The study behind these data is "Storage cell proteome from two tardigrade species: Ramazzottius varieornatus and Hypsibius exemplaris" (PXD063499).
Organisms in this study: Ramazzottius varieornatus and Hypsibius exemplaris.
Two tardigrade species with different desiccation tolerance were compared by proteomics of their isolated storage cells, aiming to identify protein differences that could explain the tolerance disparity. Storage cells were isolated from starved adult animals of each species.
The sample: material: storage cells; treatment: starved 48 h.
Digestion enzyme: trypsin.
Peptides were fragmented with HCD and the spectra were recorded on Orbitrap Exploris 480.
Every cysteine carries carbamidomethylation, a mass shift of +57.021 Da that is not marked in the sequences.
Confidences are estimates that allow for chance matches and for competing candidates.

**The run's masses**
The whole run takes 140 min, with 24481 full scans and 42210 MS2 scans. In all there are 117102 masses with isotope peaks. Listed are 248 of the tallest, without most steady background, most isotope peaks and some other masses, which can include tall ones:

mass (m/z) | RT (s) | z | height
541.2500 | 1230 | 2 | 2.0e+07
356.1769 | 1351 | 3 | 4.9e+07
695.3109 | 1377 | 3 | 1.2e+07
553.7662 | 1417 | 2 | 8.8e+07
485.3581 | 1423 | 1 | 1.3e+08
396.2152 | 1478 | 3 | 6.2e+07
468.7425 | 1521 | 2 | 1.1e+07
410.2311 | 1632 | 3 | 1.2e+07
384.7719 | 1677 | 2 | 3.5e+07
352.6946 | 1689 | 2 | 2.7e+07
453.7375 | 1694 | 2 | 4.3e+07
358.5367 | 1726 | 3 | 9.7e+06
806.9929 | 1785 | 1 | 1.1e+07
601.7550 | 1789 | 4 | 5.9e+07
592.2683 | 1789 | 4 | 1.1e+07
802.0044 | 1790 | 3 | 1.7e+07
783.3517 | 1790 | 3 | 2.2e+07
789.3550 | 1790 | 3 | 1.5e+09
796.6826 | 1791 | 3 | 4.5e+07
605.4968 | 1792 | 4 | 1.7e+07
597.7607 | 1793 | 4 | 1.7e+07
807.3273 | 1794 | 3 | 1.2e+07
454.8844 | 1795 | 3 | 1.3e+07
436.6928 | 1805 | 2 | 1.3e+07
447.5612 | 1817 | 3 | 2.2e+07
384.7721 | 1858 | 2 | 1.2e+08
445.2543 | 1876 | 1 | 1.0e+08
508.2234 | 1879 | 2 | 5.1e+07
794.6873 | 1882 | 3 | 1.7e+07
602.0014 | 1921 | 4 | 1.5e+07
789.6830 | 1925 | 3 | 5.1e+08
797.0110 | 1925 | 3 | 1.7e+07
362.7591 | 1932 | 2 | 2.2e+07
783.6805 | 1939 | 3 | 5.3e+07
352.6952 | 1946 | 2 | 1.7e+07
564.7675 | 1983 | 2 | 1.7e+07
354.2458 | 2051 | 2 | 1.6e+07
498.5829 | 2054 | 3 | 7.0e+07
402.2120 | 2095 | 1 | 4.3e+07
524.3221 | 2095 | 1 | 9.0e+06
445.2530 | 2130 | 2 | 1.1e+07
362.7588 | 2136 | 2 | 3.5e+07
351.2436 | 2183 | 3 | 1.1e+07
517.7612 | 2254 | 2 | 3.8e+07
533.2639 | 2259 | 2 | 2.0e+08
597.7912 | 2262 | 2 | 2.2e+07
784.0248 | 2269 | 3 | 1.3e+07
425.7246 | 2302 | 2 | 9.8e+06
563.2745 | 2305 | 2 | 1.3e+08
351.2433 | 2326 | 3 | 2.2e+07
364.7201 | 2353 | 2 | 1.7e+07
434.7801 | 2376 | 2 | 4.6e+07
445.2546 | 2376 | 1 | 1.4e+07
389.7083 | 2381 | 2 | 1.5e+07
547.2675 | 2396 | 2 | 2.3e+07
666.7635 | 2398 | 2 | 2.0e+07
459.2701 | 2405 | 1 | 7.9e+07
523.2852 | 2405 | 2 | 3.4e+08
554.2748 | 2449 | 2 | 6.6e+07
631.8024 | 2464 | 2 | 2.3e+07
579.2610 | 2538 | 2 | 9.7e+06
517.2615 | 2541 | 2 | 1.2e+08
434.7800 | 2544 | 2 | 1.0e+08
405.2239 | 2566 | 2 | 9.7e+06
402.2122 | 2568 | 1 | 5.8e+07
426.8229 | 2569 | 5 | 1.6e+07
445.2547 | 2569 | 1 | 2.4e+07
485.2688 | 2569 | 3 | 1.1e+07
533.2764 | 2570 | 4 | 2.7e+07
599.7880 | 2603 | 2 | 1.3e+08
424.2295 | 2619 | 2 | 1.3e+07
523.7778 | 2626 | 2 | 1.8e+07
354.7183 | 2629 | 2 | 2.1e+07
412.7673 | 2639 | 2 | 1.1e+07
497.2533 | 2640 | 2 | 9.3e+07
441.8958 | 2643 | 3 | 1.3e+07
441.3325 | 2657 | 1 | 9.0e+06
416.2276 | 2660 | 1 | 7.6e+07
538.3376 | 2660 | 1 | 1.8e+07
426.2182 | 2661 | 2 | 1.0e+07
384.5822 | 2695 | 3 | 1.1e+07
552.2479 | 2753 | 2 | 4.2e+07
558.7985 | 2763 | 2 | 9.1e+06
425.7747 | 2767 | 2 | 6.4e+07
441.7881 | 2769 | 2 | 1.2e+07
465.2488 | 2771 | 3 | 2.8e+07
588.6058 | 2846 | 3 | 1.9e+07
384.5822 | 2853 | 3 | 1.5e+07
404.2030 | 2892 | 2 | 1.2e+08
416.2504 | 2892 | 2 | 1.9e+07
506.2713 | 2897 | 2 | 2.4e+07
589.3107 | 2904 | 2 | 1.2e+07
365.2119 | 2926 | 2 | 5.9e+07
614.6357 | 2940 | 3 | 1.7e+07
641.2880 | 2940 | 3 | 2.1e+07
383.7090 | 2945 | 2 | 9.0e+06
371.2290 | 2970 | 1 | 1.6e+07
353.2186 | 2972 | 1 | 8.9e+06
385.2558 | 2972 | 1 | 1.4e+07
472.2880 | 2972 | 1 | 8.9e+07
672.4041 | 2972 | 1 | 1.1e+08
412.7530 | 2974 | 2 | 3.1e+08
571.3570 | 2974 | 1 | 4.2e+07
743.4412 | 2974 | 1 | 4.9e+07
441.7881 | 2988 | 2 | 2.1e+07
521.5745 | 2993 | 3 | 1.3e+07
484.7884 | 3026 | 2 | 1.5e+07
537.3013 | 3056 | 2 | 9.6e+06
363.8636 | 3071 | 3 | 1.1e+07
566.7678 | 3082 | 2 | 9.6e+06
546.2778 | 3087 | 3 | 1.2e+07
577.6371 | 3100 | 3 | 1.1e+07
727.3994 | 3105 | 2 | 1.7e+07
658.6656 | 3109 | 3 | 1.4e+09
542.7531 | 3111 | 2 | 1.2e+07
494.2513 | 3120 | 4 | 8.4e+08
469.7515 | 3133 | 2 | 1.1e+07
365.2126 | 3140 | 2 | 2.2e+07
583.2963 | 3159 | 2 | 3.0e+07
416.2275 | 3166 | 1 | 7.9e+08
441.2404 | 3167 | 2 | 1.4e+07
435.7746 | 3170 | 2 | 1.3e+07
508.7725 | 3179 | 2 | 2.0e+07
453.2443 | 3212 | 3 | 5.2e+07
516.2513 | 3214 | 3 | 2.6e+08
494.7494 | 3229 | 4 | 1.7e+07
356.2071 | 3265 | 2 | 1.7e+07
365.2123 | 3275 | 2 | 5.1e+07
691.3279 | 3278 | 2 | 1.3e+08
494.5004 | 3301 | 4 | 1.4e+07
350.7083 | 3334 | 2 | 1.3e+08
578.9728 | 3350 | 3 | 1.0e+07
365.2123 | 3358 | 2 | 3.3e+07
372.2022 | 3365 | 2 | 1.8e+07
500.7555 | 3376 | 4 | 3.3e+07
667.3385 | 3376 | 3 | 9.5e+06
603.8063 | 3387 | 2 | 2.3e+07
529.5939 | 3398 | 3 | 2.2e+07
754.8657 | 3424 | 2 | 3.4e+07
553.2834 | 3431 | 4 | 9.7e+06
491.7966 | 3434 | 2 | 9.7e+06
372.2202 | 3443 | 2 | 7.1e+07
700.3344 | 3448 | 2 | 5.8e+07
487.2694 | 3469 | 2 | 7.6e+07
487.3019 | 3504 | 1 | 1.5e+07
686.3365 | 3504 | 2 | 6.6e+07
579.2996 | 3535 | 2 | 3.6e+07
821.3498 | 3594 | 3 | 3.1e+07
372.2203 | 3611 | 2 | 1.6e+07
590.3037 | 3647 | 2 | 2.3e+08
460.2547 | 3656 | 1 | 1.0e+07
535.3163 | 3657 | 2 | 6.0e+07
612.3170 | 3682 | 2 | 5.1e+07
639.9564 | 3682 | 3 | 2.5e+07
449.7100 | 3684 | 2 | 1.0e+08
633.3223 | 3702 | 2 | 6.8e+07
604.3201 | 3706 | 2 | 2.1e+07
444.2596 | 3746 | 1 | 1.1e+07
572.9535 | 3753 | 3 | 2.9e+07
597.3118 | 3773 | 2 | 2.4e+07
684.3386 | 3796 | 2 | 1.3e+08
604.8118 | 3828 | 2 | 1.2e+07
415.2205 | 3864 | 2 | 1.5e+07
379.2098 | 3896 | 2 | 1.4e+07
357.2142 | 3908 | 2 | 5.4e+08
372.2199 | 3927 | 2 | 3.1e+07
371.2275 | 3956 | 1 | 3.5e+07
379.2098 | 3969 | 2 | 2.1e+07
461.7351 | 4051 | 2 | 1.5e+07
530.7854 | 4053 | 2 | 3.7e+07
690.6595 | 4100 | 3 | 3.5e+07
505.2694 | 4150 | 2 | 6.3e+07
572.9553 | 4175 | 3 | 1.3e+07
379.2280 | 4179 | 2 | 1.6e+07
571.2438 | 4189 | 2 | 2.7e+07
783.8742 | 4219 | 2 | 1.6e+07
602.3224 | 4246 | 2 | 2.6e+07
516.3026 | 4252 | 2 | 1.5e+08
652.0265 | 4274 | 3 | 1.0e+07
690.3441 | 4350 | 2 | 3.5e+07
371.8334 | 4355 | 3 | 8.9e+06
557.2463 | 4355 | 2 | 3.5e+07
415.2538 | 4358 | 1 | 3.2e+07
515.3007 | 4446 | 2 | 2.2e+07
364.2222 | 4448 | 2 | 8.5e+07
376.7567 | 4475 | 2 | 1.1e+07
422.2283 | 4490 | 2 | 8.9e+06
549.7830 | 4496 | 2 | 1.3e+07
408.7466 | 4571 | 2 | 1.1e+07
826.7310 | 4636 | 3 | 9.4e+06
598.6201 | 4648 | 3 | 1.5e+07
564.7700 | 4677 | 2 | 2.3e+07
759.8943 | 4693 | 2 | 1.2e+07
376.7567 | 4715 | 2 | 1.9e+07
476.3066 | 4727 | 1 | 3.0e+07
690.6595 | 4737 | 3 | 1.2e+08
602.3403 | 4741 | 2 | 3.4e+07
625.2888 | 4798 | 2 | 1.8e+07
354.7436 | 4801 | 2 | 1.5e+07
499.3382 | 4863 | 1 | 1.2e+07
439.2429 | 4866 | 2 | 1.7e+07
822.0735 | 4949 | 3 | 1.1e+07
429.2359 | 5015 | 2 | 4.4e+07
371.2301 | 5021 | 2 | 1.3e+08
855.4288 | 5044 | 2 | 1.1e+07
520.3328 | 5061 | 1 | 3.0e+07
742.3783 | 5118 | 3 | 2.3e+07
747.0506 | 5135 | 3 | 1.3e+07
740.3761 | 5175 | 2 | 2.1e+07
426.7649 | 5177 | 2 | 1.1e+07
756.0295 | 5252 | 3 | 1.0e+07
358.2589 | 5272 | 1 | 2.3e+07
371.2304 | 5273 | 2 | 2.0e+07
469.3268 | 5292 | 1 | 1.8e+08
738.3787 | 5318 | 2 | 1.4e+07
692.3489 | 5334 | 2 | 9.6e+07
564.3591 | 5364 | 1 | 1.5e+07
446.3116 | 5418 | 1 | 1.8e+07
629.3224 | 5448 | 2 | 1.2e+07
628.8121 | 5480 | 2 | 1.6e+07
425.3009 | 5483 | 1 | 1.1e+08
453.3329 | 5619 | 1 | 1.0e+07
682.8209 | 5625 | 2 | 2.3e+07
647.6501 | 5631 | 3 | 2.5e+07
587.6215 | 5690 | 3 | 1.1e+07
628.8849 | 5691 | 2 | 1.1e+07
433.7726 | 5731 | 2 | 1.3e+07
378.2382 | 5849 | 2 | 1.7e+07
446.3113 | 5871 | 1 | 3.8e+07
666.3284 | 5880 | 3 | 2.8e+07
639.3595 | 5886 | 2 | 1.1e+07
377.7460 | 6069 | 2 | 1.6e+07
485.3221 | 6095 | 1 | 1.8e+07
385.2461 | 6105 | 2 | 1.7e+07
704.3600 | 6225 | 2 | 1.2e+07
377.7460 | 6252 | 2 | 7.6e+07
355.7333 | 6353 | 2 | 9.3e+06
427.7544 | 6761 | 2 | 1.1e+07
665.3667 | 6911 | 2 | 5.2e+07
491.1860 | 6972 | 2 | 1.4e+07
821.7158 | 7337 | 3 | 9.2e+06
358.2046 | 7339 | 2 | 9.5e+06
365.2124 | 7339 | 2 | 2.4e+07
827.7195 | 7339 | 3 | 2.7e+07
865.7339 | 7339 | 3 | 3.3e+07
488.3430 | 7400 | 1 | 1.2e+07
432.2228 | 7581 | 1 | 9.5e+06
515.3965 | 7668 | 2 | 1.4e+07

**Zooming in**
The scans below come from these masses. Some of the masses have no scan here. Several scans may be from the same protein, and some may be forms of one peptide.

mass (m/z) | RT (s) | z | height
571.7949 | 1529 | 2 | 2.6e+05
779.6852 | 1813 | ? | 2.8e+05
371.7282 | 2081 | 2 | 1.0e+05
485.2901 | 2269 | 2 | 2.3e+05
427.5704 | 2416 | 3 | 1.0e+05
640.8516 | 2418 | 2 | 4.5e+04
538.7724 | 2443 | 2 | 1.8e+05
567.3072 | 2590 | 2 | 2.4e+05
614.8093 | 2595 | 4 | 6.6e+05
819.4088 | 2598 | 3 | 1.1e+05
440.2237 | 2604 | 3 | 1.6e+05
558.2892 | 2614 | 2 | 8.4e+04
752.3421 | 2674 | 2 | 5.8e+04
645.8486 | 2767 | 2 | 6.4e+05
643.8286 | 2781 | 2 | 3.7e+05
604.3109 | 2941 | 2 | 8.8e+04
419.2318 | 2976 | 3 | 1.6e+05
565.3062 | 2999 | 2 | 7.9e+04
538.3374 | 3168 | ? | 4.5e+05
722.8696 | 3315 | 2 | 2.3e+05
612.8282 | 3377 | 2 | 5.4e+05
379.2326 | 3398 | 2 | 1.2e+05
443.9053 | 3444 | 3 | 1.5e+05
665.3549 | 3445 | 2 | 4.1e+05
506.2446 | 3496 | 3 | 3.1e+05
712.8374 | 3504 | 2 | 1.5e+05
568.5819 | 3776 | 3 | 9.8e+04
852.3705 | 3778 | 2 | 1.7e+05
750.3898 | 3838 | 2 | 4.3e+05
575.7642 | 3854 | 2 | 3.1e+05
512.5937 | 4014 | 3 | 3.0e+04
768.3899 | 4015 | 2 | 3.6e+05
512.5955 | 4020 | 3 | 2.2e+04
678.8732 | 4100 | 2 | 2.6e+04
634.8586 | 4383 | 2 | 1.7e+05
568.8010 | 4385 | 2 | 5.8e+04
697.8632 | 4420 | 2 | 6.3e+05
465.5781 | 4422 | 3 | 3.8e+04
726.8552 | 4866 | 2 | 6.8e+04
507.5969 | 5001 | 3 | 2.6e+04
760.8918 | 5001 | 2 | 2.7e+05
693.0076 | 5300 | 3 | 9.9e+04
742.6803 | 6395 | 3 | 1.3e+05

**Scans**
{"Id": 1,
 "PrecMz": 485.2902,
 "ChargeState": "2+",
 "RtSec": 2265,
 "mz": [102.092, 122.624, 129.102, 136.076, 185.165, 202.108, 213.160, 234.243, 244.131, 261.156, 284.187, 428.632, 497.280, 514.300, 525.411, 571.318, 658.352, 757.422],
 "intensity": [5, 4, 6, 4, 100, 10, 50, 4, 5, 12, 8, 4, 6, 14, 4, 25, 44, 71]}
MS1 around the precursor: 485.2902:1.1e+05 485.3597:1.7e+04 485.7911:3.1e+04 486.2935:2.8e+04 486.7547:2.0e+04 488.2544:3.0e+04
Plausible peptides:
#1 VIVSGPGVNK [0.99]
Protein: Filamin-A (BV898_02899, A0A1W0X6M3)
Labelled peaks: 185.165 -> a2; 757.422 -> y8; 213.160 -> b2; 658.352 -> y7; 571.318 -> y6; 514.300 -> y5; 261.156 -> y2; 129.102 -> y1-H2O; 244.131 -> y2-NH3

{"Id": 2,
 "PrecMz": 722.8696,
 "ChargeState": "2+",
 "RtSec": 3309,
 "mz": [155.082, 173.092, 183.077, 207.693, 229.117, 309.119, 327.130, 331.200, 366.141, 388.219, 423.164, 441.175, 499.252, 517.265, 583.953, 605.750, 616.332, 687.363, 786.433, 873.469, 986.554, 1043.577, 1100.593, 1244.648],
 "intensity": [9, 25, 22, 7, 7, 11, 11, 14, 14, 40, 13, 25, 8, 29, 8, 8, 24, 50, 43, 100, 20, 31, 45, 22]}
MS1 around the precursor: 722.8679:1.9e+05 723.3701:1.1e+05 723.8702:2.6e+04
Plausible peptides:
#1 EAGSGGLSVAVEGPSK [0.99]
Protein: Filamin-A (BV898_02899, A0A1W0X6M3)
Labelled peaks: 873.469 -> y9; 687.363 -> y7; 1100.593 -> y12; 786.433 -> y8; 388.219 -> y4; 1043.577 -> y11; 517.265 -> y5; 173.092 -> a2; 441.175 -> b6-H2O; 616.332 -> y6; 1244.648 -> y14; 183.077 -> b2-H2O; 986.554 -> y10; 331.200 -> y3; 327.130 -> b4-H2O; 155.082 -> internal-GP; 499.252 -> y5-H2O; 229.117 -> internal-VE

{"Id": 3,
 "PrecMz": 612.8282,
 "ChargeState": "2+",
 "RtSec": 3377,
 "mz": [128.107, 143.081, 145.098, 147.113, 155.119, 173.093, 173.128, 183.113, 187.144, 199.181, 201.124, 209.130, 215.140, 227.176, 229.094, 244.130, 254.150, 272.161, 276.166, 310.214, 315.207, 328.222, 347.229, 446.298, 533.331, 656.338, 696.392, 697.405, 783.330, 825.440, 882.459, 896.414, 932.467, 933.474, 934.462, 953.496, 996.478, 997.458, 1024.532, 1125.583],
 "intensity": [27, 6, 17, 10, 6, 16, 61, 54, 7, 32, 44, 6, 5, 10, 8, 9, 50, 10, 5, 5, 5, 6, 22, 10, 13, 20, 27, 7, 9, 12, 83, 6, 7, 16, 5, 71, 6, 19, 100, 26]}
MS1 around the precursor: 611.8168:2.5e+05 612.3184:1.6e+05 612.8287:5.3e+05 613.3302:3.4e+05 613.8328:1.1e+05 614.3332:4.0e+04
Plausible peptides:
#1 VTAAGEYSVSIK [0.99]
Protein: Filamin-A (BV898_02899, A0A1W0X6M3)
Labelled peaks: 1024.532 -> y10; 882.459 -> y8; 953.496 -> y9; 173.128 -> a2; 183.113 -> b2-H2O; 254.150 -> b3-H2O; 201.124 -> b2; 696.392 -> y6; 1125.583 -> y11; 347.229 -> y3; 145.098 -> internal-TA-CO; 173.093 -> internal-TA; 533.331 -> y5; 825.440 -> y7; 272.161 -> b3; 147.113 -> y1; 446.298 -> y4; 244.130 -> internal-TAA; 143.081 -> internal-AA

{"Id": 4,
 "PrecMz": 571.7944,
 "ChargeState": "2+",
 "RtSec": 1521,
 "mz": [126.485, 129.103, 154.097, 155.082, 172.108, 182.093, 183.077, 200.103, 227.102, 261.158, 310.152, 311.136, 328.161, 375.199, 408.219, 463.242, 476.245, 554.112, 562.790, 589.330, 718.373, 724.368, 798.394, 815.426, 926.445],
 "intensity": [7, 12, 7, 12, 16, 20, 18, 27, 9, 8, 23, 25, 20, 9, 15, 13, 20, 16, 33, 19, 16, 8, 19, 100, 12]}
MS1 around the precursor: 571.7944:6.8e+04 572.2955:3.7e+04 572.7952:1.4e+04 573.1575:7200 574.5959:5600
Plausible peptides:
#1 QAQPELTNNK [0.99]
Protein: Filamin-A (BV898_02899, A0A1W0X6M3)
Labelled peaks: 815.426 -> y7; 562.790 -> p-H2O(2+); 200.103 -> b2; 311.136 -> b3-NH3; 310.152 -> b3-H2O; 328.161 -> b3; 182.093 -> b2-H2O; 476.245 -> y4; 589.330 -> y5; 798.394 -> y7-NH3; 183.077 -> b2-NH3; 718.373 -> y6; 172.108 -> a2; 408.219 -> y7(2+); 463.242 -> y8-H2O(2+); 129.103 -> y1-H2O; 375.199 -> y3; 227.102 -> internal-PE; 261.158 -> y2

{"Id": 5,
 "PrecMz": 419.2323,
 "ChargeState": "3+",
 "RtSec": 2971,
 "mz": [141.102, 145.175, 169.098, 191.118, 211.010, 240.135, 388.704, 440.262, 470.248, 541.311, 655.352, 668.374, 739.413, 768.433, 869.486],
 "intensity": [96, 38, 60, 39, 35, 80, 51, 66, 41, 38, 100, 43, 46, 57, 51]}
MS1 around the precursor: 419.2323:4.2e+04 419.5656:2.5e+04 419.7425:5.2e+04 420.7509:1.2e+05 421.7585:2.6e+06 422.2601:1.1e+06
Plausible peptides:
#1 PAAFTINTHGVK [0.99]
Protein: Filamin-A (BV898_02899, A0A1W0X6M3)
Labelled peaks: 655.352 -> y6; 141.102 -> a2; 240.135 -> b3; 440.262 -> y4; 169.098 -> b2; 768.433 -> y7; 869.486 -> y8; 541.311 -> y5

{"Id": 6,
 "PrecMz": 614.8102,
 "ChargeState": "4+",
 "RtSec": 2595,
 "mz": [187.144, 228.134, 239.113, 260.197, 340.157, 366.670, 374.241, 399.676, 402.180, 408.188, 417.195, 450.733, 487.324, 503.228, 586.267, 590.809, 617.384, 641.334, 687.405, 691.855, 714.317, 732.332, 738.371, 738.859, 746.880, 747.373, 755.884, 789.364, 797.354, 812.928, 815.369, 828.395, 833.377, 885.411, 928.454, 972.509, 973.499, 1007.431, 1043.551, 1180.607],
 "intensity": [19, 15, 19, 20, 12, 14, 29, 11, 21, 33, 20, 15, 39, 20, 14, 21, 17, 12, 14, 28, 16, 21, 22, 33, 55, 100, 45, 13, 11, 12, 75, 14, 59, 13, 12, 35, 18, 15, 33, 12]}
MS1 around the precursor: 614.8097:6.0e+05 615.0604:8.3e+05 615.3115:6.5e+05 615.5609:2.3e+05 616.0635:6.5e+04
Plausible peptides:
#1 YTHTTQTIQTTHAGNNAELNLK [0.99]
Protein: Filamin-A (BV898_02899, A0A1W0X6M3)
Labelled peaks: 747.373 -> y14-NH3(2+); 815.369 -> b7-H2O; 833.377 -> b7; 746.880 -> y14-H2O(2+); 755.884 -> y14(2+); 487.324 -> y4; 972.509 -> y9; 1043.551 -> y10; 408.188 -> b7-H2O(2+); 374.241 -> y3; 691.855 -> y13(2+); 402.180 -> b3; 732.332 -> b6; 590.809 -> y11(2+); 503.228 -> b4; 417.195 -> b7(2+); 260.197 -> y2; 239.113 -> internal-TH; 714.317 -> b6-H2O; 228.134 -> internal-LN; 586.267 -> b5-H2O; 828.395 -> b15(2+); 687.405 -> y6; 366.670 -> b6(2+); 885.411 -> b16(2+); 928.454 -> b8-H2O; 641.334 -> y12(2+); 1180.607 -> y11

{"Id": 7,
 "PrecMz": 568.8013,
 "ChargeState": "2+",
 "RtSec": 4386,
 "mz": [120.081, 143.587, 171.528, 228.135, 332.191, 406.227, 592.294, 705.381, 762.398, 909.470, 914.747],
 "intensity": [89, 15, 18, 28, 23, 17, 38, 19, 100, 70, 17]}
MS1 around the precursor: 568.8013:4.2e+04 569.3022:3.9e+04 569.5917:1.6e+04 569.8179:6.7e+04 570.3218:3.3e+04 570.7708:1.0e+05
Plausible peptides:
#1 GGIFGIGESTAK [0.90]
Protein: AFG3-like protein 2 (BV898_01053, A0A1W0XD12)
Labelled peaks: 762.398 -> y8; 120.081 -> immonium F; 909.470 -> y9; 592.294 -> y6; 228.135 -> b3; 705.381 -> y7; 406.227 -> y4

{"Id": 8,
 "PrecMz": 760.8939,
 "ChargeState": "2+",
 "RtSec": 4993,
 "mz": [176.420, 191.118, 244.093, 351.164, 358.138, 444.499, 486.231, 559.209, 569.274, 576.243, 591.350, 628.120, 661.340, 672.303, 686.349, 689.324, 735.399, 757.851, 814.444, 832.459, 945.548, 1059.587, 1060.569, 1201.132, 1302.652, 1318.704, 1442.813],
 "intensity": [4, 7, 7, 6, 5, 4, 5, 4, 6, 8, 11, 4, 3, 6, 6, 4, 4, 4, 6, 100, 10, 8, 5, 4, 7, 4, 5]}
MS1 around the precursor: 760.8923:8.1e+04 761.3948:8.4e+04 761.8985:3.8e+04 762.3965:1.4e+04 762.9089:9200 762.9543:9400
Plausible peptides:
#1 FADQNIPGSPFTVK [0.90]
Protein: Filamin-A (BV898_02899, A0A1W0X6M3)
Labelled peaks: 832.459 -> y8; 591.350 -> y5; 945.548 -> y9; 1059.587 -> y10; 576.243 -> b5; 244.093 -> internal-DQ; 191.118 -> a2; 1302.652 -> y12; 814.444 -> y8-H2O; 672.303 -> b6-NH3; 358.138 -> internal-DQN; 689.324 -> b6; 735.399 -> y7; 559.209 -> b5-NH3

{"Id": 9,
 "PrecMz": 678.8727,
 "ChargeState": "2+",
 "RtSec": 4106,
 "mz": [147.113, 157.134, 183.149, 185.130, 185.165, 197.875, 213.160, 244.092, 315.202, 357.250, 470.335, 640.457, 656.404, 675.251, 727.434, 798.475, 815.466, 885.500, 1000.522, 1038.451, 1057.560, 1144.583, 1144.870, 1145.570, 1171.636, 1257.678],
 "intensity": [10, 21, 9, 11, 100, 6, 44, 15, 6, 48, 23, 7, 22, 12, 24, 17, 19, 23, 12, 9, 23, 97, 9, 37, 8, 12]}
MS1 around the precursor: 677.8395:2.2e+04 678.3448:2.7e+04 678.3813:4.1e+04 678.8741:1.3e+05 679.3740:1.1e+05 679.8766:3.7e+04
Plausible peptides:
#1 VLSGDSAAGELPLK [0.99]
Protein: NADPH--cytochrome P450 reductase (BV898_00851, A0A1W0XCT1)
Labelled peaks: 185.165 -> a2; 1144.583 -> y12; 357.250 -> y3; 213.160 -> b2; 727.434 -> y7; 885.500 -> y9; 1057.560 -> y11; 470.335 -> y4; 656.404 -> y6; 798.475 -> y8; 1257.678 -> y13; 1000.522 -> y10; 147.113 -> y1

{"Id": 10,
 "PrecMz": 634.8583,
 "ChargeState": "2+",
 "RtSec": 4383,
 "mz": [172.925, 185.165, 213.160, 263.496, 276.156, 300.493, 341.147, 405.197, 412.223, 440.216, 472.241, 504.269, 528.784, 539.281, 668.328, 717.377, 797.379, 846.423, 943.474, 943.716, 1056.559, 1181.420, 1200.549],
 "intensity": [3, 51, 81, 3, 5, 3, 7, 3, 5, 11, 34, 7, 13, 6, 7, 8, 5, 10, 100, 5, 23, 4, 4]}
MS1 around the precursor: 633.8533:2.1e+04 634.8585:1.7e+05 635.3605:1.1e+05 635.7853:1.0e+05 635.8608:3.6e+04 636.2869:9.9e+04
Plausible peptides:
#1 LVIPENVVEEK [0.99]
Protein: NADPH--cytochrome P450 reductase (BV898_00851, A0A1W0XCT1)
Labelled peaks: 943.474 -> y8; 213.160 -> b2; 185.165 -> a2; 472.241 -> y8(2+); 1056.559 -> y9; 528.784 -> y9(2+); 440.216 -> internal-PENV; 846.423 -> y7; 717.377 -> y6; 668.328 -> internal-PENVVE; 504.269 -> y4; 341.147 -> internal-PEN; 539.281 -> internal-PENVV; 276.156 -> y2; 405.197 -> y3

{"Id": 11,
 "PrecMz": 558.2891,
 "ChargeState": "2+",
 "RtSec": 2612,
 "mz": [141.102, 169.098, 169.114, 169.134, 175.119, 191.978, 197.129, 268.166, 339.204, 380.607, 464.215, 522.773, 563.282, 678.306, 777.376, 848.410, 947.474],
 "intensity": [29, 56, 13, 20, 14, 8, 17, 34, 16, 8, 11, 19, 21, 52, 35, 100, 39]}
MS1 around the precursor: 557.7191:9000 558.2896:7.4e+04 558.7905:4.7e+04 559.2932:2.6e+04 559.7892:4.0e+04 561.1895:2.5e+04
Plausible peptides:
#1 APVAVDVSSDR [0.99]
Protein: Filamin-A (BV898_02899, A0A1W0X6M3)
Labelled peaks: 848.410 -> y8; 169.098 -> b2; 678.306 -> y6; 947.474 -> y9; 777.376 -> y7; 268.166 -> b3; 141.102 -> a2; 563.282 -> y5; 169.134 -> internal-PV-CO; 522.773 -> y10(2+); 197.129 -> internal-PV; 339.204 -> b4; 175.119 -> y1; 464.215 -> y4

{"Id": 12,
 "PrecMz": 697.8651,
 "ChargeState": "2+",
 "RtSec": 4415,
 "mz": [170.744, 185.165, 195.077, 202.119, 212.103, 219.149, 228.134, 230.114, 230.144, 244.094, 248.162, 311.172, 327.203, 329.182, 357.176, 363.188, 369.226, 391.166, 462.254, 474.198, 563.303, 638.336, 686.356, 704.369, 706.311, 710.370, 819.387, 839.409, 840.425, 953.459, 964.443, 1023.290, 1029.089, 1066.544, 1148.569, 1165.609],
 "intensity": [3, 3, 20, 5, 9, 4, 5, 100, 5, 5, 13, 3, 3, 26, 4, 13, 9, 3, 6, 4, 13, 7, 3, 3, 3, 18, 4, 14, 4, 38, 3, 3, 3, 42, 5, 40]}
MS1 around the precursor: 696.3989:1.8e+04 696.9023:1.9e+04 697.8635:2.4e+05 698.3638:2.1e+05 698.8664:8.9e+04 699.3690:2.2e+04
Plausible peptides:
#1 TQVLNEFTVDTK [0.99]
Protein: Filamin-A (BV898_02899, A0A1W0X6M3)
Labelled peaks: 230.114 -> b2; 1066.544 -> y9; 1165.609 -> y10; 953.459 -> y8; 329.182 -> b3; 710.370 -> y6; 839.409 -> y7; 363.188 -> y3; 563.303 -> y5; 248.162 -> y2; 212.103 -> b2-H2O; 638.336 -> y11-H2O(2+); 462.254 -> y4; 202.119 -> a2; 244.094 -> internal-NE; 228.134 -> internal-QV; 357.176 -> internal-LNE; 327.203 -> internal-VLN; 311.172 -> b3-H2O

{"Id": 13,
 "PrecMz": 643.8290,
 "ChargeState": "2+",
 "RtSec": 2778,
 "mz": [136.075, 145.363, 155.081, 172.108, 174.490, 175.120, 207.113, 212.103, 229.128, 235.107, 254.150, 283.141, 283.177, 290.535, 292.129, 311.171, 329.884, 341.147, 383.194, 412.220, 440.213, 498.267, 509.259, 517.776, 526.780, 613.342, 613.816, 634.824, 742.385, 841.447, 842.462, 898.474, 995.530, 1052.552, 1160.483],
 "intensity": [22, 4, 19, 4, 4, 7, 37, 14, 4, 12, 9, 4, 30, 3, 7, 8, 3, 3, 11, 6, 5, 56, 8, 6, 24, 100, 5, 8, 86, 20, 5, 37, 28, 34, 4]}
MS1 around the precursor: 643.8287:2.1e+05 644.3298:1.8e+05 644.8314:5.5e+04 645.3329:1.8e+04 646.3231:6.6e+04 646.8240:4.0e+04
Plausible peptides:
#1 AYGPGVEPNQVR [0.99]
Protein: Filamin-A (BV898_02899, A0A1W0X6M3)
Labelled peaks: 613.342 -> y5; 742.385 -> y6; 498.267 -> y9(2+); 207.113 -> a2; 898.474 -> y8; 1052.552 -> y10; 995.530 -> y9; 526.780 -> y10(2+); 136.075 -> immonium Y; 841.447 -> y7; 155.081 -> internal-GP; 212.103 -> internal-PN; 235.107 -> b2; 383.194 -> internal-PGVE; 254.150 -> internal-PGV; 311.171 -> internal-GPGV; 634.824 -> p-H2O(2+); 292.129 -> b3; 175.120 -> y1; 412.220 -> y7-H2O(2+); 517.776 -> y10-H2O(2+); 440.213 -> internal-VEPN; 341.147 -> internal-EPN

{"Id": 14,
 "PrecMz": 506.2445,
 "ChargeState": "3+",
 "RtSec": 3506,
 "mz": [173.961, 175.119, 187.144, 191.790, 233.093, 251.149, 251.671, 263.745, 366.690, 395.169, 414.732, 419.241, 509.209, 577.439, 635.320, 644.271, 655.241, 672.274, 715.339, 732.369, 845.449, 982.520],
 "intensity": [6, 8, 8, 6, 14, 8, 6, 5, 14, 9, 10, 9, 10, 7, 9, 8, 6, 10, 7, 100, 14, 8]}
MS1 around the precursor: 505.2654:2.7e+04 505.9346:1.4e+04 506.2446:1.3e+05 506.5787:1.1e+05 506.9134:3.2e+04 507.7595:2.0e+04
Plausible peptides:
#1 YNEQHIPESPFR [0.99]
Protein: Filamin-A (BV898_02899, A0A1W0X6M3)
Labelled peaks: 732.369 -> y6; 366.690 -> y6(2+); 845.449 -> y7; 509.209 -> internal-NEQH; 672.274 -> b5; 395.169 -> internal-EQH; 635.320 -> y5; 419.241 -> y3; 175.119 -> y1; 251.149 -> internal-HI; 982.520 -> y8; 715.339 -> y6-NH3; 655.241 -> b5-NH3

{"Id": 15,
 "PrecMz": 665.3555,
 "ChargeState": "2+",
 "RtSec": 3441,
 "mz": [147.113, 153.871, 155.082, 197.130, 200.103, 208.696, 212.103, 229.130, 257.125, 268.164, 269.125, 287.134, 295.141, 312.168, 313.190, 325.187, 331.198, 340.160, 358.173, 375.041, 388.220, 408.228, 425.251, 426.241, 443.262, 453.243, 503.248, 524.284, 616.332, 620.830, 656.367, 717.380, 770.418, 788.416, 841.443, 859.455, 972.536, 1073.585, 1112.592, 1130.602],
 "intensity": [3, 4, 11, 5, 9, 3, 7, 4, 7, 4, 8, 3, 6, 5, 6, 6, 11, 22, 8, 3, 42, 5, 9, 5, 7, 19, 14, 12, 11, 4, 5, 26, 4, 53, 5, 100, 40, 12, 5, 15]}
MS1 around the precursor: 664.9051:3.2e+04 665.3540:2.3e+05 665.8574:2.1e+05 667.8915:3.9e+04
Plausible peptides:
#1 AGAGTLAATIDGPSK [0.99]
Protein: Filamin-A (BV898_02899, A0A1W0X6M3)
Labelled peaks: 859.455 -> y9; 788.416 -> y8; 388.220 -> y4; 972.536 -> y10; 717.380 -> y7; 340.160 -> b5-H2O; 453.243 -> b6-H2O; 1130.602 -> y12; 503.248 -> y5; 1073.585 -> y11; 524.284 -> b7-H2O; 616.332 -> y6; 331.198 -> y3; 155.082 -> internal-GP; 200.103 -> b3; 358.173 -> b5; 257.125 -> b4; 313.190 -> y3-H2O; 841.443 -> y9-H2O; 1112.592 -> y12-H2O; 620.830 -> y14-H2O(2+); 229.130 -> a4; 287.134 -> internal-GAGT; 147.113 -> y1

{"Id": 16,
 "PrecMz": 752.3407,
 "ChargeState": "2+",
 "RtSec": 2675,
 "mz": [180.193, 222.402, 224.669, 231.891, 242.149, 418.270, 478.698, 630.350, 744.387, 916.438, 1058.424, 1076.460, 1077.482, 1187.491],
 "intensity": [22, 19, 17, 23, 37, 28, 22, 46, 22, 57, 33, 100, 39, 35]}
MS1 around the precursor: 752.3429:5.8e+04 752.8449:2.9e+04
Plausible peptides:
#1 ADIQCGDNPDGTLK [0.90]
Protein: Filamin-A (BV898_02899, A0A1W0X6M3)
Labelled peaks: 1076.460 -> y10; 916.438 -> y9; 630.350 -> y6; 242.149 -> internal-IQ; 1187.491 -> y11-NH3; 418.270 -> y4; 744.387 -> y7

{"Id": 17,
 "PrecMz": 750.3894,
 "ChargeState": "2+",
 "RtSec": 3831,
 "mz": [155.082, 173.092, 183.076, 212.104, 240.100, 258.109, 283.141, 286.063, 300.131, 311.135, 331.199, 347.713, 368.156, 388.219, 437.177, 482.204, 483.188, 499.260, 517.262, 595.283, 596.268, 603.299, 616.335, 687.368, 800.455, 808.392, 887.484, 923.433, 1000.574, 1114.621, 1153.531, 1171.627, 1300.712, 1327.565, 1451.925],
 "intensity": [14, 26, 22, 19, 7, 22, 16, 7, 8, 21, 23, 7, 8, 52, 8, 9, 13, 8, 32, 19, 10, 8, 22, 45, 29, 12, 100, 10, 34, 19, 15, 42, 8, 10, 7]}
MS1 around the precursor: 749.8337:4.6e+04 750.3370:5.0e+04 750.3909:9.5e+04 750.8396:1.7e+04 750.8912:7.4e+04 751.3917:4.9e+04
Plausible peptides:
#1 EAGAGNLSIAVEGPSK [0.99]
Protein: Filamin-A (BV898_02899, A0A1W0X6M3)
Labelled peaks: 887.484 -> y9; 388.219 -> y4; 687.368 -> y7; 1171.627 -> y12; 1000.574 -> y10; 517.262 -> y5; 800.455 -> y8; 173.092 -> a2; 331.199 -> y3; 258.109 -> b3; 183.076 -> b2-H2O; 616.335 -> y6; 311.135 -> b4-H2O; 595.283 -> b7-H2O; 1114.621 -> y11; 155.082 -> internal-GP; 483.188 -> b6-NH3; 596.268 -> b7-NH3; 482.204 -> b6-H2O; 368.156 -> b5-H2O; 300.131 -> internal-GAGN; 499.260 -> y5-H2O; 240.100 -> b3-H2O

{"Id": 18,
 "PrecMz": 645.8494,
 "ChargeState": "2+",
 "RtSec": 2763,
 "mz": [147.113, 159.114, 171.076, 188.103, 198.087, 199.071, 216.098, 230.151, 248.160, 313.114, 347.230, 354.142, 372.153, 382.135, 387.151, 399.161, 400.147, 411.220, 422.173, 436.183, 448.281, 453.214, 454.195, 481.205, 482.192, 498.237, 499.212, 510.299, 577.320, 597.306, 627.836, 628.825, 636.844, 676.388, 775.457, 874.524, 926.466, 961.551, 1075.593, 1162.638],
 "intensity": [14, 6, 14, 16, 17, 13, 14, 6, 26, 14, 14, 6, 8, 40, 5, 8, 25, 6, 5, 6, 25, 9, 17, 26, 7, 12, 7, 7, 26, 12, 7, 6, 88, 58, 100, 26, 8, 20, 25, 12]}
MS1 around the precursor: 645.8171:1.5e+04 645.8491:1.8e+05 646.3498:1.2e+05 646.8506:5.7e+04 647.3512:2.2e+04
Plausible peptides:
#1 QSNSVVVETVTK [0.99]
Protein: Filamin-A (BV898_02899, A0A1W0X6M3)
Labelled peaks: 775.457 -> y7; 636.844 -> p-H2O(2+); 676.388 -> y6; 577.320 -> y5; 248.160 -> y2; 874.524 -> y8; 400.147 -> b4-NH3; 448.281 -> y4; 1075.593 -> y10; 961.551 -> y9; 198.087 -> b2-H2O; 188.103 -> a2; 313.114 -> b3-NH3; 147.113 -> y1; 347.230 -> y3; 216.098 -> b2; 199.071 -> b2-NH3; 597.306 -> b6-H2O; 1162.638 -> y11; 498.237 -> b5-H2O; 926.466 -> b9-H2O; 399.161 -> b4-H2O; 499.212 -> b5-NH3; 230.151 -> y2-H2O

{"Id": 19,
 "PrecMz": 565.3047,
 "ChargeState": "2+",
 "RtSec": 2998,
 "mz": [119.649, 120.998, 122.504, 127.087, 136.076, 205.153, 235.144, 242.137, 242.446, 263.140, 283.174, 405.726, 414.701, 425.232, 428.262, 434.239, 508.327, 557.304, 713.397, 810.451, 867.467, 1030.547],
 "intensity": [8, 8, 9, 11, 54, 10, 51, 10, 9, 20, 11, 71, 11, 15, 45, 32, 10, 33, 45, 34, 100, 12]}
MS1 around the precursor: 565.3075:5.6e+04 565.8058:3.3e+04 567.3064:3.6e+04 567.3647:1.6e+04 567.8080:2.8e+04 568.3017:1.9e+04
Plausible peptides:
#1 VYGPGVEPGVR [0.99]
Protein: Filamin-A (BV898_02899, A0A1W0X6M3)
Labelled peaks: 867.467 -> y9; 405.726 -> y8(2+); 136.076 -> immonium Y; 235.144 -> a2; 713.397 -> y7; 428.262 -> y4; 810.451 -> y8; 557.304 -> y5; 434.239 -> y9(2+); 263.140 -> b2; 425.232 -> y9-H2O(2+); 1030.547 -> y10

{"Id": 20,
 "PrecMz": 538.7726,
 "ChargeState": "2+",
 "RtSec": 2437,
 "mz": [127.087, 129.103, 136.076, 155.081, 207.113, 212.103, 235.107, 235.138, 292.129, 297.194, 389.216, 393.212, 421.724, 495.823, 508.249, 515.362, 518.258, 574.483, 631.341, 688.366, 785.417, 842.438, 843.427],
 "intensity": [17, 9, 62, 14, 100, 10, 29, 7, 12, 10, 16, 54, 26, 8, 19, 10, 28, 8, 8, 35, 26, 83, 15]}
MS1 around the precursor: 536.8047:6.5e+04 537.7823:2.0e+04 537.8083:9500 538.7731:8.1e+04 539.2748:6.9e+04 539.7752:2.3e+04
Plausible peptides:
#1 AYGPGLEAGNK [0.99]
Protein: Filamin-A (BV898_02899, A0A1W0X6M3)
Labelled peaks: 207.113 -> a2; 842.438 -> y9; 136.076 -> immonium Y; 393.212 -> y8(2+); 688.366 -> y7; 235.107 -> b2; 518.258 -> y5; 785.417 -> y8; 421.724 -> y9(2+); 127.087 -> internal-GP-CO; 389.216 -> y4; 155.081 -> internal-GP; 292.129 -> b3; 212.103 -> internal-GPG; 129.103 -> y1-H2O; 631.341 -> y6

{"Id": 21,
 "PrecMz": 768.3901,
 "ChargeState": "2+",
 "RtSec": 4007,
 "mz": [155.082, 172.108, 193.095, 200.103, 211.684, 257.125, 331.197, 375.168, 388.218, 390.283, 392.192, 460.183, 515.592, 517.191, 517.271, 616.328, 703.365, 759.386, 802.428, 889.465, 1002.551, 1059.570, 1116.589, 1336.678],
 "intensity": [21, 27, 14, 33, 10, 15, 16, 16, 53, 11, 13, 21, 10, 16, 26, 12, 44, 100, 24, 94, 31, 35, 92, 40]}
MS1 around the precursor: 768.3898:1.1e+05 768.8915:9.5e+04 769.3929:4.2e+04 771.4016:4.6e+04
Plausible peptides:
#1 QAGYGGLSVSVEGPSK [0.99]
Protein: Filamin-A (BV898_02899, A0A1W0X6M3)
Labelled peaks: 759.386 -> p-H2O(2+); 889.465 -> y9; 1116.589 -> y12; 388.218 -> y4; 703.365 -> y7; 1336.678 -> y14; 1059.570 -> y11; 200.103 -> b2; 1002.551 -> y10; 172.108 -> a2; 802.428 -> y8; 155.082 -> internal-GP; 460.183 -> b5-NH3; 331.197 -> y3; 257.125 -> b3; 616.328 -> y6

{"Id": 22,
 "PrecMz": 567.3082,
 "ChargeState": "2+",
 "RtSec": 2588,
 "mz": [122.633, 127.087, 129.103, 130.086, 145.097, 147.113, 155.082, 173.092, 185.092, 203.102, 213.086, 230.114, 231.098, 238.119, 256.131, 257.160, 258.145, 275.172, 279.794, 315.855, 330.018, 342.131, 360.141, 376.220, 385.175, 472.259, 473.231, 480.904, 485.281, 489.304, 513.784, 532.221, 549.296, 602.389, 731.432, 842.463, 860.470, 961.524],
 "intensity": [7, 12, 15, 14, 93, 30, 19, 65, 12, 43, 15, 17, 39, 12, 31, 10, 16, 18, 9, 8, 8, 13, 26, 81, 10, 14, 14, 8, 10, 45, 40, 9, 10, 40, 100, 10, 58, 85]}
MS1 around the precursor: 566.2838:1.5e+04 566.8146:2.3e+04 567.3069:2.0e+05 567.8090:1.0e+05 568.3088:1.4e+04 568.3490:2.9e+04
Plausible peptides:
#1 ATTEEIITQK [0.99]
Protein: Filamin-A (BV898_02899, A0A1W0X6M3)
Labelled peaks: 731.432 -> y6; 145.097 -> a2; 961.524 -> y8; 376.220 -> y3; 173.092 -> b2; 860.470 -> y7; 489.304 -> y4; 203.102 -> internal-TT; 602.389 -> y5; 231.098 -> internal-TE; 256.131 -> b3-H2O; 147.113 -> y1; 360.141 -> internal-TEE; 155.082 -> b2-H2O; 275.172 -> y2; 230.114 -> internal-TQ; 258.145 -> y2-NH3; 129.103 -> y1-H2O; 213.086 -> internal-TE-H2O; 130.086 -> y1-NH3; 472.259 -> y8-H2O(2+); 342.131 -> internal-TEE-H2O; 185.092 -> internal-TT-H2O; 842.463 -> y7-H2O; 385.175 -> b4-H2O; 257.160 -> y2-H2O; 532.221 -> b5

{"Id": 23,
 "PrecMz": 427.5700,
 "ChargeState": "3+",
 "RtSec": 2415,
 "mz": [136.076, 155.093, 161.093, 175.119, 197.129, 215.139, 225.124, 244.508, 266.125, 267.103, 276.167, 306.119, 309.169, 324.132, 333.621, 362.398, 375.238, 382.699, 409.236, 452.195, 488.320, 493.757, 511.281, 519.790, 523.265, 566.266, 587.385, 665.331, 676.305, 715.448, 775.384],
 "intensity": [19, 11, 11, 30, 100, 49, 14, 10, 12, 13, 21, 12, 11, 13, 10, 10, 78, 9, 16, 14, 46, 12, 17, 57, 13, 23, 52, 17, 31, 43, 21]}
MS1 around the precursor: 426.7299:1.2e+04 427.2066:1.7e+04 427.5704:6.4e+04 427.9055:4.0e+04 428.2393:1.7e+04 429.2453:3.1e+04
Plausible peptides:
#1 EIGEHQVIVTR [0.99]
Protein: Filamin-A (BV898_02899, A0A1W0X6M3)
Labelled peaks: 375.238 -> y3; 519.790 -> y9(2+); 587.385 -> y5; 215.139 -> a2; 488.320 -> y4; 715.448 -> y6; 676.305 -> b6-H2O; 175.119 -> y1; 276.167 -> y2; 511.281 -> y9-NH3(2+); 225.124 -> b2-H2O; 324.132 -> internal-GEH; 306.119 -> internal-GEH-H2O; 266.125 -> internal-HQ

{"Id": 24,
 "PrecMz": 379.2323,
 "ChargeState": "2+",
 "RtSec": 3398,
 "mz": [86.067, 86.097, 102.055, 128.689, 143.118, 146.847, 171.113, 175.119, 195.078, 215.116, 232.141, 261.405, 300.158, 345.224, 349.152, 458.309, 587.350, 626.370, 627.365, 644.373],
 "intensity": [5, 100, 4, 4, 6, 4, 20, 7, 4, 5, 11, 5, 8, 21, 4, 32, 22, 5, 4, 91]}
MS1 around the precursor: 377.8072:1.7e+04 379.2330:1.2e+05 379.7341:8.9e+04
Plausible peptides:
#1 LGELLGR [0.95]
Protein: NADPH--cytochrome P450 reductase (BV898_00851, A0A1W0XCT1)
Labelled peaks: 86.097 -> immonium L/I; 644.373 -> y6; 458.309 -> y4; 587.350 -> y5; 345.224 -> y3; 171.113 -> b2; 232.141 -> y2; 300.158 -> b3; 175.119 -> y1; 143.118 -> a2; 626.370 -> y6-H2O; 215.116 -> y2-NH3; 102.055 -> immonium E

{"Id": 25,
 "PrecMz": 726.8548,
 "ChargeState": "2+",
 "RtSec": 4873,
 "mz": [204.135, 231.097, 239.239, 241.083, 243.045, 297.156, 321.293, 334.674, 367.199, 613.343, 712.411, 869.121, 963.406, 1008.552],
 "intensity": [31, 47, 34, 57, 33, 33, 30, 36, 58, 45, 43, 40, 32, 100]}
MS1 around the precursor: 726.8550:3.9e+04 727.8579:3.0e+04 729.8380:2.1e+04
Plausible peptides:
#1 EEADPAQVFVYGK [0.90]
Protein: Filamin-A (BV898_02899, A0A1W0X6M3)
Labelled peaks: 1008.552 -> y9; 367.199 -> y3; 241.083 -> b2-H2O; 231.097 -> a2; 613.343 -> y5; 712.411 -> y6; 297.156 -> internal-PAQ; 204.135 -> y2

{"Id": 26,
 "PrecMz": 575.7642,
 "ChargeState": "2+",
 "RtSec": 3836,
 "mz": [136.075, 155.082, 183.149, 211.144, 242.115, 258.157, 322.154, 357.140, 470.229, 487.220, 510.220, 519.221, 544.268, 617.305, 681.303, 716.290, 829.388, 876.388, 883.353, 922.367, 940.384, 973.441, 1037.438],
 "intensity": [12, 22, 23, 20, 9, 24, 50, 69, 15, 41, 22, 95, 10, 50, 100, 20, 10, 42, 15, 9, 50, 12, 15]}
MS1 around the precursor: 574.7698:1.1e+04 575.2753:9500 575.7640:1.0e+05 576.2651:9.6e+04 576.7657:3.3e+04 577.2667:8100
Plausible peptides:
#1 LPGSDPFDM(+15.99)R [0.99]
Protein: Filamin-A (BV898_02899, A0A1W0X6M3)
Labelled peaks: 681.303 -> y5; 519.221 -> y9(2+); 357.140 -> internal-PGSD; 617.305 -> y5-CH4SO; 940.384 -> y8; 322.154 -> y2; 876.388 -> y8-CH4SO; 487.220 -> y9-CH4SO(2+); 258.157 -> y2-CH4SO; 183.149 -> a2; 155.082 -> internal-PG; 510.220 -> y9-H2O(2+); 211.144 -> b2; 1037.438 -> y9; 470.229 -> b5; 883.353 -> y7; 973.441 -> y9-CH4SO; 922.367 -> y8-H2O; 242.115 -> internal-PGS

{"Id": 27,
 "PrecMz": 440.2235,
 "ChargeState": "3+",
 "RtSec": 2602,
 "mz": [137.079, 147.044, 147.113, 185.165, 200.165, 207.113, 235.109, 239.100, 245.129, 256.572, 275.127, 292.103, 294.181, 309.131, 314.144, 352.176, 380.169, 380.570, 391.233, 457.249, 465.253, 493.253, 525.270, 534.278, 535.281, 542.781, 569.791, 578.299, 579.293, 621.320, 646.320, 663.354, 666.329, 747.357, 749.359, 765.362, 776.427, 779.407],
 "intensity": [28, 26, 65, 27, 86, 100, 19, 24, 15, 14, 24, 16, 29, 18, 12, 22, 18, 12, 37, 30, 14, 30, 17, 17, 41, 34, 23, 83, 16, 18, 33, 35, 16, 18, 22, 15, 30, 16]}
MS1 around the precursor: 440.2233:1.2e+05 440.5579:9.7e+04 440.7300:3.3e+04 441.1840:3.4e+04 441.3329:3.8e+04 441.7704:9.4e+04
Plausible peptides:
#1 YAGNHLQGSPFK [0.99]
Protein: Filamin-A (BV898_02899, A0A1W0X6M3)
Labelled peaks: 207.113 -> a2; 578.299 -> y11(2+); 147.113 -> y1; 535.281 -> y5; 391.233 -> y3; 663.354 -> y6; 542.781 -> y10(2+); 646.320 -> y6-NH3; 493.253 -> internal-NHLQ; 457.249 -> y8(2+); 776.427 -> y7; 294.181 -> y2; 569.791 -> y11-NH3(2+); 235.109 -> b2; 309.131 -> internal-GNH; 380.169 -> internal-AGNH; 245.129 -> internal-PF

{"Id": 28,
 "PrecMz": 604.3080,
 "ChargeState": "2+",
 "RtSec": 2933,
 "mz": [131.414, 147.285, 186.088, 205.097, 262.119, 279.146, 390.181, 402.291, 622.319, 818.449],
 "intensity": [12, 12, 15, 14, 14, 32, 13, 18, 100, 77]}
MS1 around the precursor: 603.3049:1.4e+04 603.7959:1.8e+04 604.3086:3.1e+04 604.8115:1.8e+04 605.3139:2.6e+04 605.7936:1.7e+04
Plausible peptides:
#1 FGGQPVPGGTYK [0.90]
Protein: Filamin-A (BV898_02899, A0A1W0X6M3)
Labelled peaks: 622.319 -> y6; 818.449 -> y8; 186.088 -> internal-GQ; 262.119 -> b3; 205.097 -> b2; 390.181 -> b4

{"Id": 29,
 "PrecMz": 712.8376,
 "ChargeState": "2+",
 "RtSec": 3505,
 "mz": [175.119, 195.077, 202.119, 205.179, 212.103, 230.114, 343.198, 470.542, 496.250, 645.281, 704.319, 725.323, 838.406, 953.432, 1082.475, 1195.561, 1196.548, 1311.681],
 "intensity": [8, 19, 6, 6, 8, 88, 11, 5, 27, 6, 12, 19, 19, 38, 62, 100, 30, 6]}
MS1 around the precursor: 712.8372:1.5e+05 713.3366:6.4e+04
Plausible peptides:
#1 TQIEDLNDGTYR [0.99]
Protein: Filamin-A (BV898_02899, A0A1W0X6M3)
Labelled peaks: 1195.561 -> y10; 230.114 -> b2; 1082.475 -> y9; 953.432 -> y8; 496.250 -> y4; 838.406 -> y7; 725.323 -> y6; 704.319 -> p-NH3(2+); 343.198 -> b3; 212.103 -> b2-H2O; 175.119 -> y1; 202.119 -> a2

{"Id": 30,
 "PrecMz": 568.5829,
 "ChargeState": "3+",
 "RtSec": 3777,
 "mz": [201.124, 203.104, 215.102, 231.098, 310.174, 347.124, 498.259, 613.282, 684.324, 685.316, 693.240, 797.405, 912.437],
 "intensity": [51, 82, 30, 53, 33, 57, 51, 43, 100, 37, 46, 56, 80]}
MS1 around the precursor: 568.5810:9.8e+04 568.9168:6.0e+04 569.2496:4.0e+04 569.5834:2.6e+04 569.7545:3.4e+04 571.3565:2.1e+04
Plausible peptides:
#1 TEDAEM(+15.99)VDLADSTYK [0.99]
Protein: Filamin-A (BV898_02899, A0A1W0X6M3)
Labelled peaks: 684.324 -> y6; 203.104 -> a2; 912.437 -> y8; 797.405 -> y7; 231.098 -> b2; 498.259 -> y4; 693.240 -> b6; 613.282 -> y5; 310.174 -> y2; 215.102 -> internal-VD

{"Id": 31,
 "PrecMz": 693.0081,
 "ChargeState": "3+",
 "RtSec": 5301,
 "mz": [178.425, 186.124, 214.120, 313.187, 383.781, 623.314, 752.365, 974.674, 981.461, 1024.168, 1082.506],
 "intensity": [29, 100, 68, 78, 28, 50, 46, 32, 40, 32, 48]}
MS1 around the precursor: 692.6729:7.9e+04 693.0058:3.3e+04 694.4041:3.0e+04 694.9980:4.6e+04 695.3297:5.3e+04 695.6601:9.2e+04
Plausible peptides:
#1 NVVVFYGSQTGTAEEFATR selected as M+1 [0.90]
Protein: NADPH--cytochrome P450 reductase (BV898_00851, A0A1W0XCT1)
Labelled peaks: 186.124 -> a2; 313.187 -> b3; 214.120 -> b2; 623.314 -> y5; 1082.506 -> y10; 752.365 -> y6; 981.461 -> y9

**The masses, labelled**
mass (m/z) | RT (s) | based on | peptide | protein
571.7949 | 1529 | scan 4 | QAQPELTNNK | Filamin-A (A0A1W0X6M3)
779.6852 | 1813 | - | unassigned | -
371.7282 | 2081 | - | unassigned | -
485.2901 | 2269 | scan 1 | VIVSGPGVNK | Filamin-A (A0A1W0X6M3)
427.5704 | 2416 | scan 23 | EIGEHQVIVTR | Filamin-A (A0A1W0X6M3)
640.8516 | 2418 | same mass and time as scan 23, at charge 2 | EIGEHQVIVTR | Filamin-A (A0A1W0X6M3)
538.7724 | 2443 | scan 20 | AYGPGLEAGNK | Filamin-A (A0A1W0X6M3)
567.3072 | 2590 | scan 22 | ATTEEIITQK | Filamin-A (A0A1W0X6M3)
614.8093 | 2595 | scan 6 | YTHTTQTIQTTHAGNNAELNLK | Filamin-A (A0A1W0X6M3)
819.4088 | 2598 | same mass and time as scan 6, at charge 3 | YTHTTQTIQTTHAGNNAELNLK | Filamin-A (A0A1W0X6M3)
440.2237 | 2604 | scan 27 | YAGNHLQGSPFK | Filamin-A (A0A1W0X6M3)
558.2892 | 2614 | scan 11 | APVAVDVSSDR | Filamin-A (A0A1W0X6M3)
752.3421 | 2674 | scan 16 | ADIQCGDNPDGTLK | Filamin-A (A0A1W0X6M3)
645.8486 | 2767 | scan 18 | QSNSVVVETVTK | Filamin-A (A0A1W0X6M3)
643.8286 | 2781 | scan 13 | AYGPGVEPNQVR | Filamin-A (A0A1W0X6M3)
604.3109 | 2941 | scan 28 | FGGQPVPGGTYK | Filamin-A (A0A1W0X6M3)
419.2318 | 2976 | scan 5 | PAAFTINTHGVK | Filamin-A (A0A1W0X6M3)
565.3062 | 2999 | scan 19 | VYGPGVEPGVR | Filamin-A (A0A1W0X6M3)
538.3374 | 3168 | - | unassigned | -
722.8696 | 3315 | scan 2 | EAGSGGLSVAVEGPSK | Filamin-A (A0A1W0X6M3)
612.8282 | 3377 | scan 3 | VTAAGEYSVSIK | Filamin-A (A0A1W0X6M3)
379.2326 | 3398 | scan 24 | LGELLGR | NADPH--cytochrome P450 reductase (A0A1W0XCT1)
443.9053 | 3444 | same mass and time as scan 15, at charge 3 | AGAGTLAATIDGPSK | Filamin-A (A0A1W0X6M3)
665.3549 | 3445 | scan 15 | AGAGTLAATIDGPSK | Filamin-A (A0A1W0X6M3)
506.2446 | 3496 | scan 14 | YNEQHIPESPFR | Filamin-A (A0A1W0X6M3)
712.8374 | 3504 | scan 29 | TQIEDLNDGTYR | Filamin-A (A0A1W0X6M3)
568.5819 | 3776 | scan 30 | TEDAEM(+15.99)VDLADSTYK | Filamin-A (A0A1W0X6M3)
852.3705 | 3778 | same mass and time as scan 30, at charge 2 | TEDAEM(+15.99)VDLADSTYK | Filamin-A (A0A1W0X6M3)
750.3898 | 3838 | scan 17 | EAGAGNLSIAVEGPSK | Filamin-A (A0A1W0X6M3)
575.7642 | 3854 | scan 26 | LPGSDPFDM(+15.99)R | Filamin-A (A0A1W0X6M3)
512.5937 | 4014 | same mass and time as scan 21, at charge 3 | QAGYGGLSVSVEGPSK | Filamin-A (A0A1W0X6M3)
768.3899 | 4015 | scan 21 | QAGYGGLSVSVEGPSK | Filamin-A (A0A1W0X6M3)
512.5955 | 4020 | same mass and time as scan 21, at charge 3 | QAGYGGLSVSVEGPSK | Filamin-A (A0A1W0X6M3)
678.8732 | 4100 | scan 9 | VLSGDSAAGELPLK | NADPH--cytochrome P450 reductase (A0A1W0XCT1)
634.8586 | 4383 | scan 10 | LVIPENVVEEK | NADPH--cytochrome P450 reductase (A0A1W0XCT1)
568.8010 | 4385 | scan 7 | GGIFGIGESTAK | AFG3-like protein 2 (A0A1W0XD12)
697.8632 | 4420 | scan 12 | TQVLNEFTVDTK | Filamin-A (A0A1W0X6M3)
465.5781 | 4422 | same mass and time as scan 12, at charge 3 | TQVLNEFTVDTK | Filamin-A (A0A1W0X6M3)
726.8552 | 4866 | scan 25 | EEADPAQVFVYGK | Filamin-A (A0A1W0X6M3)
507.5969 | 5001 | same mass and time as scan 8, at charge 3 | FADQNIPGSPFTVK | Filamin-A (A0A1W0X6M3)
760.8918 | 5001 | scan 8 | FADQNIPGSPFTVK | Filamin-A (A0A1W0X6M3)
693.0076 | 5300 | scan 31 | NVVVFYGSQTGTAEEFATR selected as M+1 | NADPH--cytochrome P450 reductase (A0A1W0XCT1)
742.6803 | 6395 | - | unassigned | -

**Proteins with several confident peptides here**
- Scans 1, 2, 3, 4, 5, 6, 8, 11, 12, 13, 14, 15, 16, 17, 18, 19, 20, 21, 22, 23, 25, 26, 27, 28, 29 and 30: 26 peptides of Filamin-A (BV898_02899, A0A1W0X6M3). These scans cover residues 376-386, 862-872, 1595-1606, 1623-1633, 1692-1701, 1738-1749, 1861-1872, 1875-1884, 1922-1931, 1953-1964, 1999-2014, 2121-2131, 2168-2209, 2226-2239, 2252-2283, 2293-2307, 2373-2388, 2407-2430, 2457-2468, 2530-2542, 2562-2576 and 2643-2654 of its 2767 residues.
- Scans 9, 10, 24 and 31: 4 peptides of NADPH--cytochrome P450 reductase (BV898_00851, A0A1W0XCT1). These scans cover residues 8-21, 105-123, 273-283 and 360-366 of its 702 residues.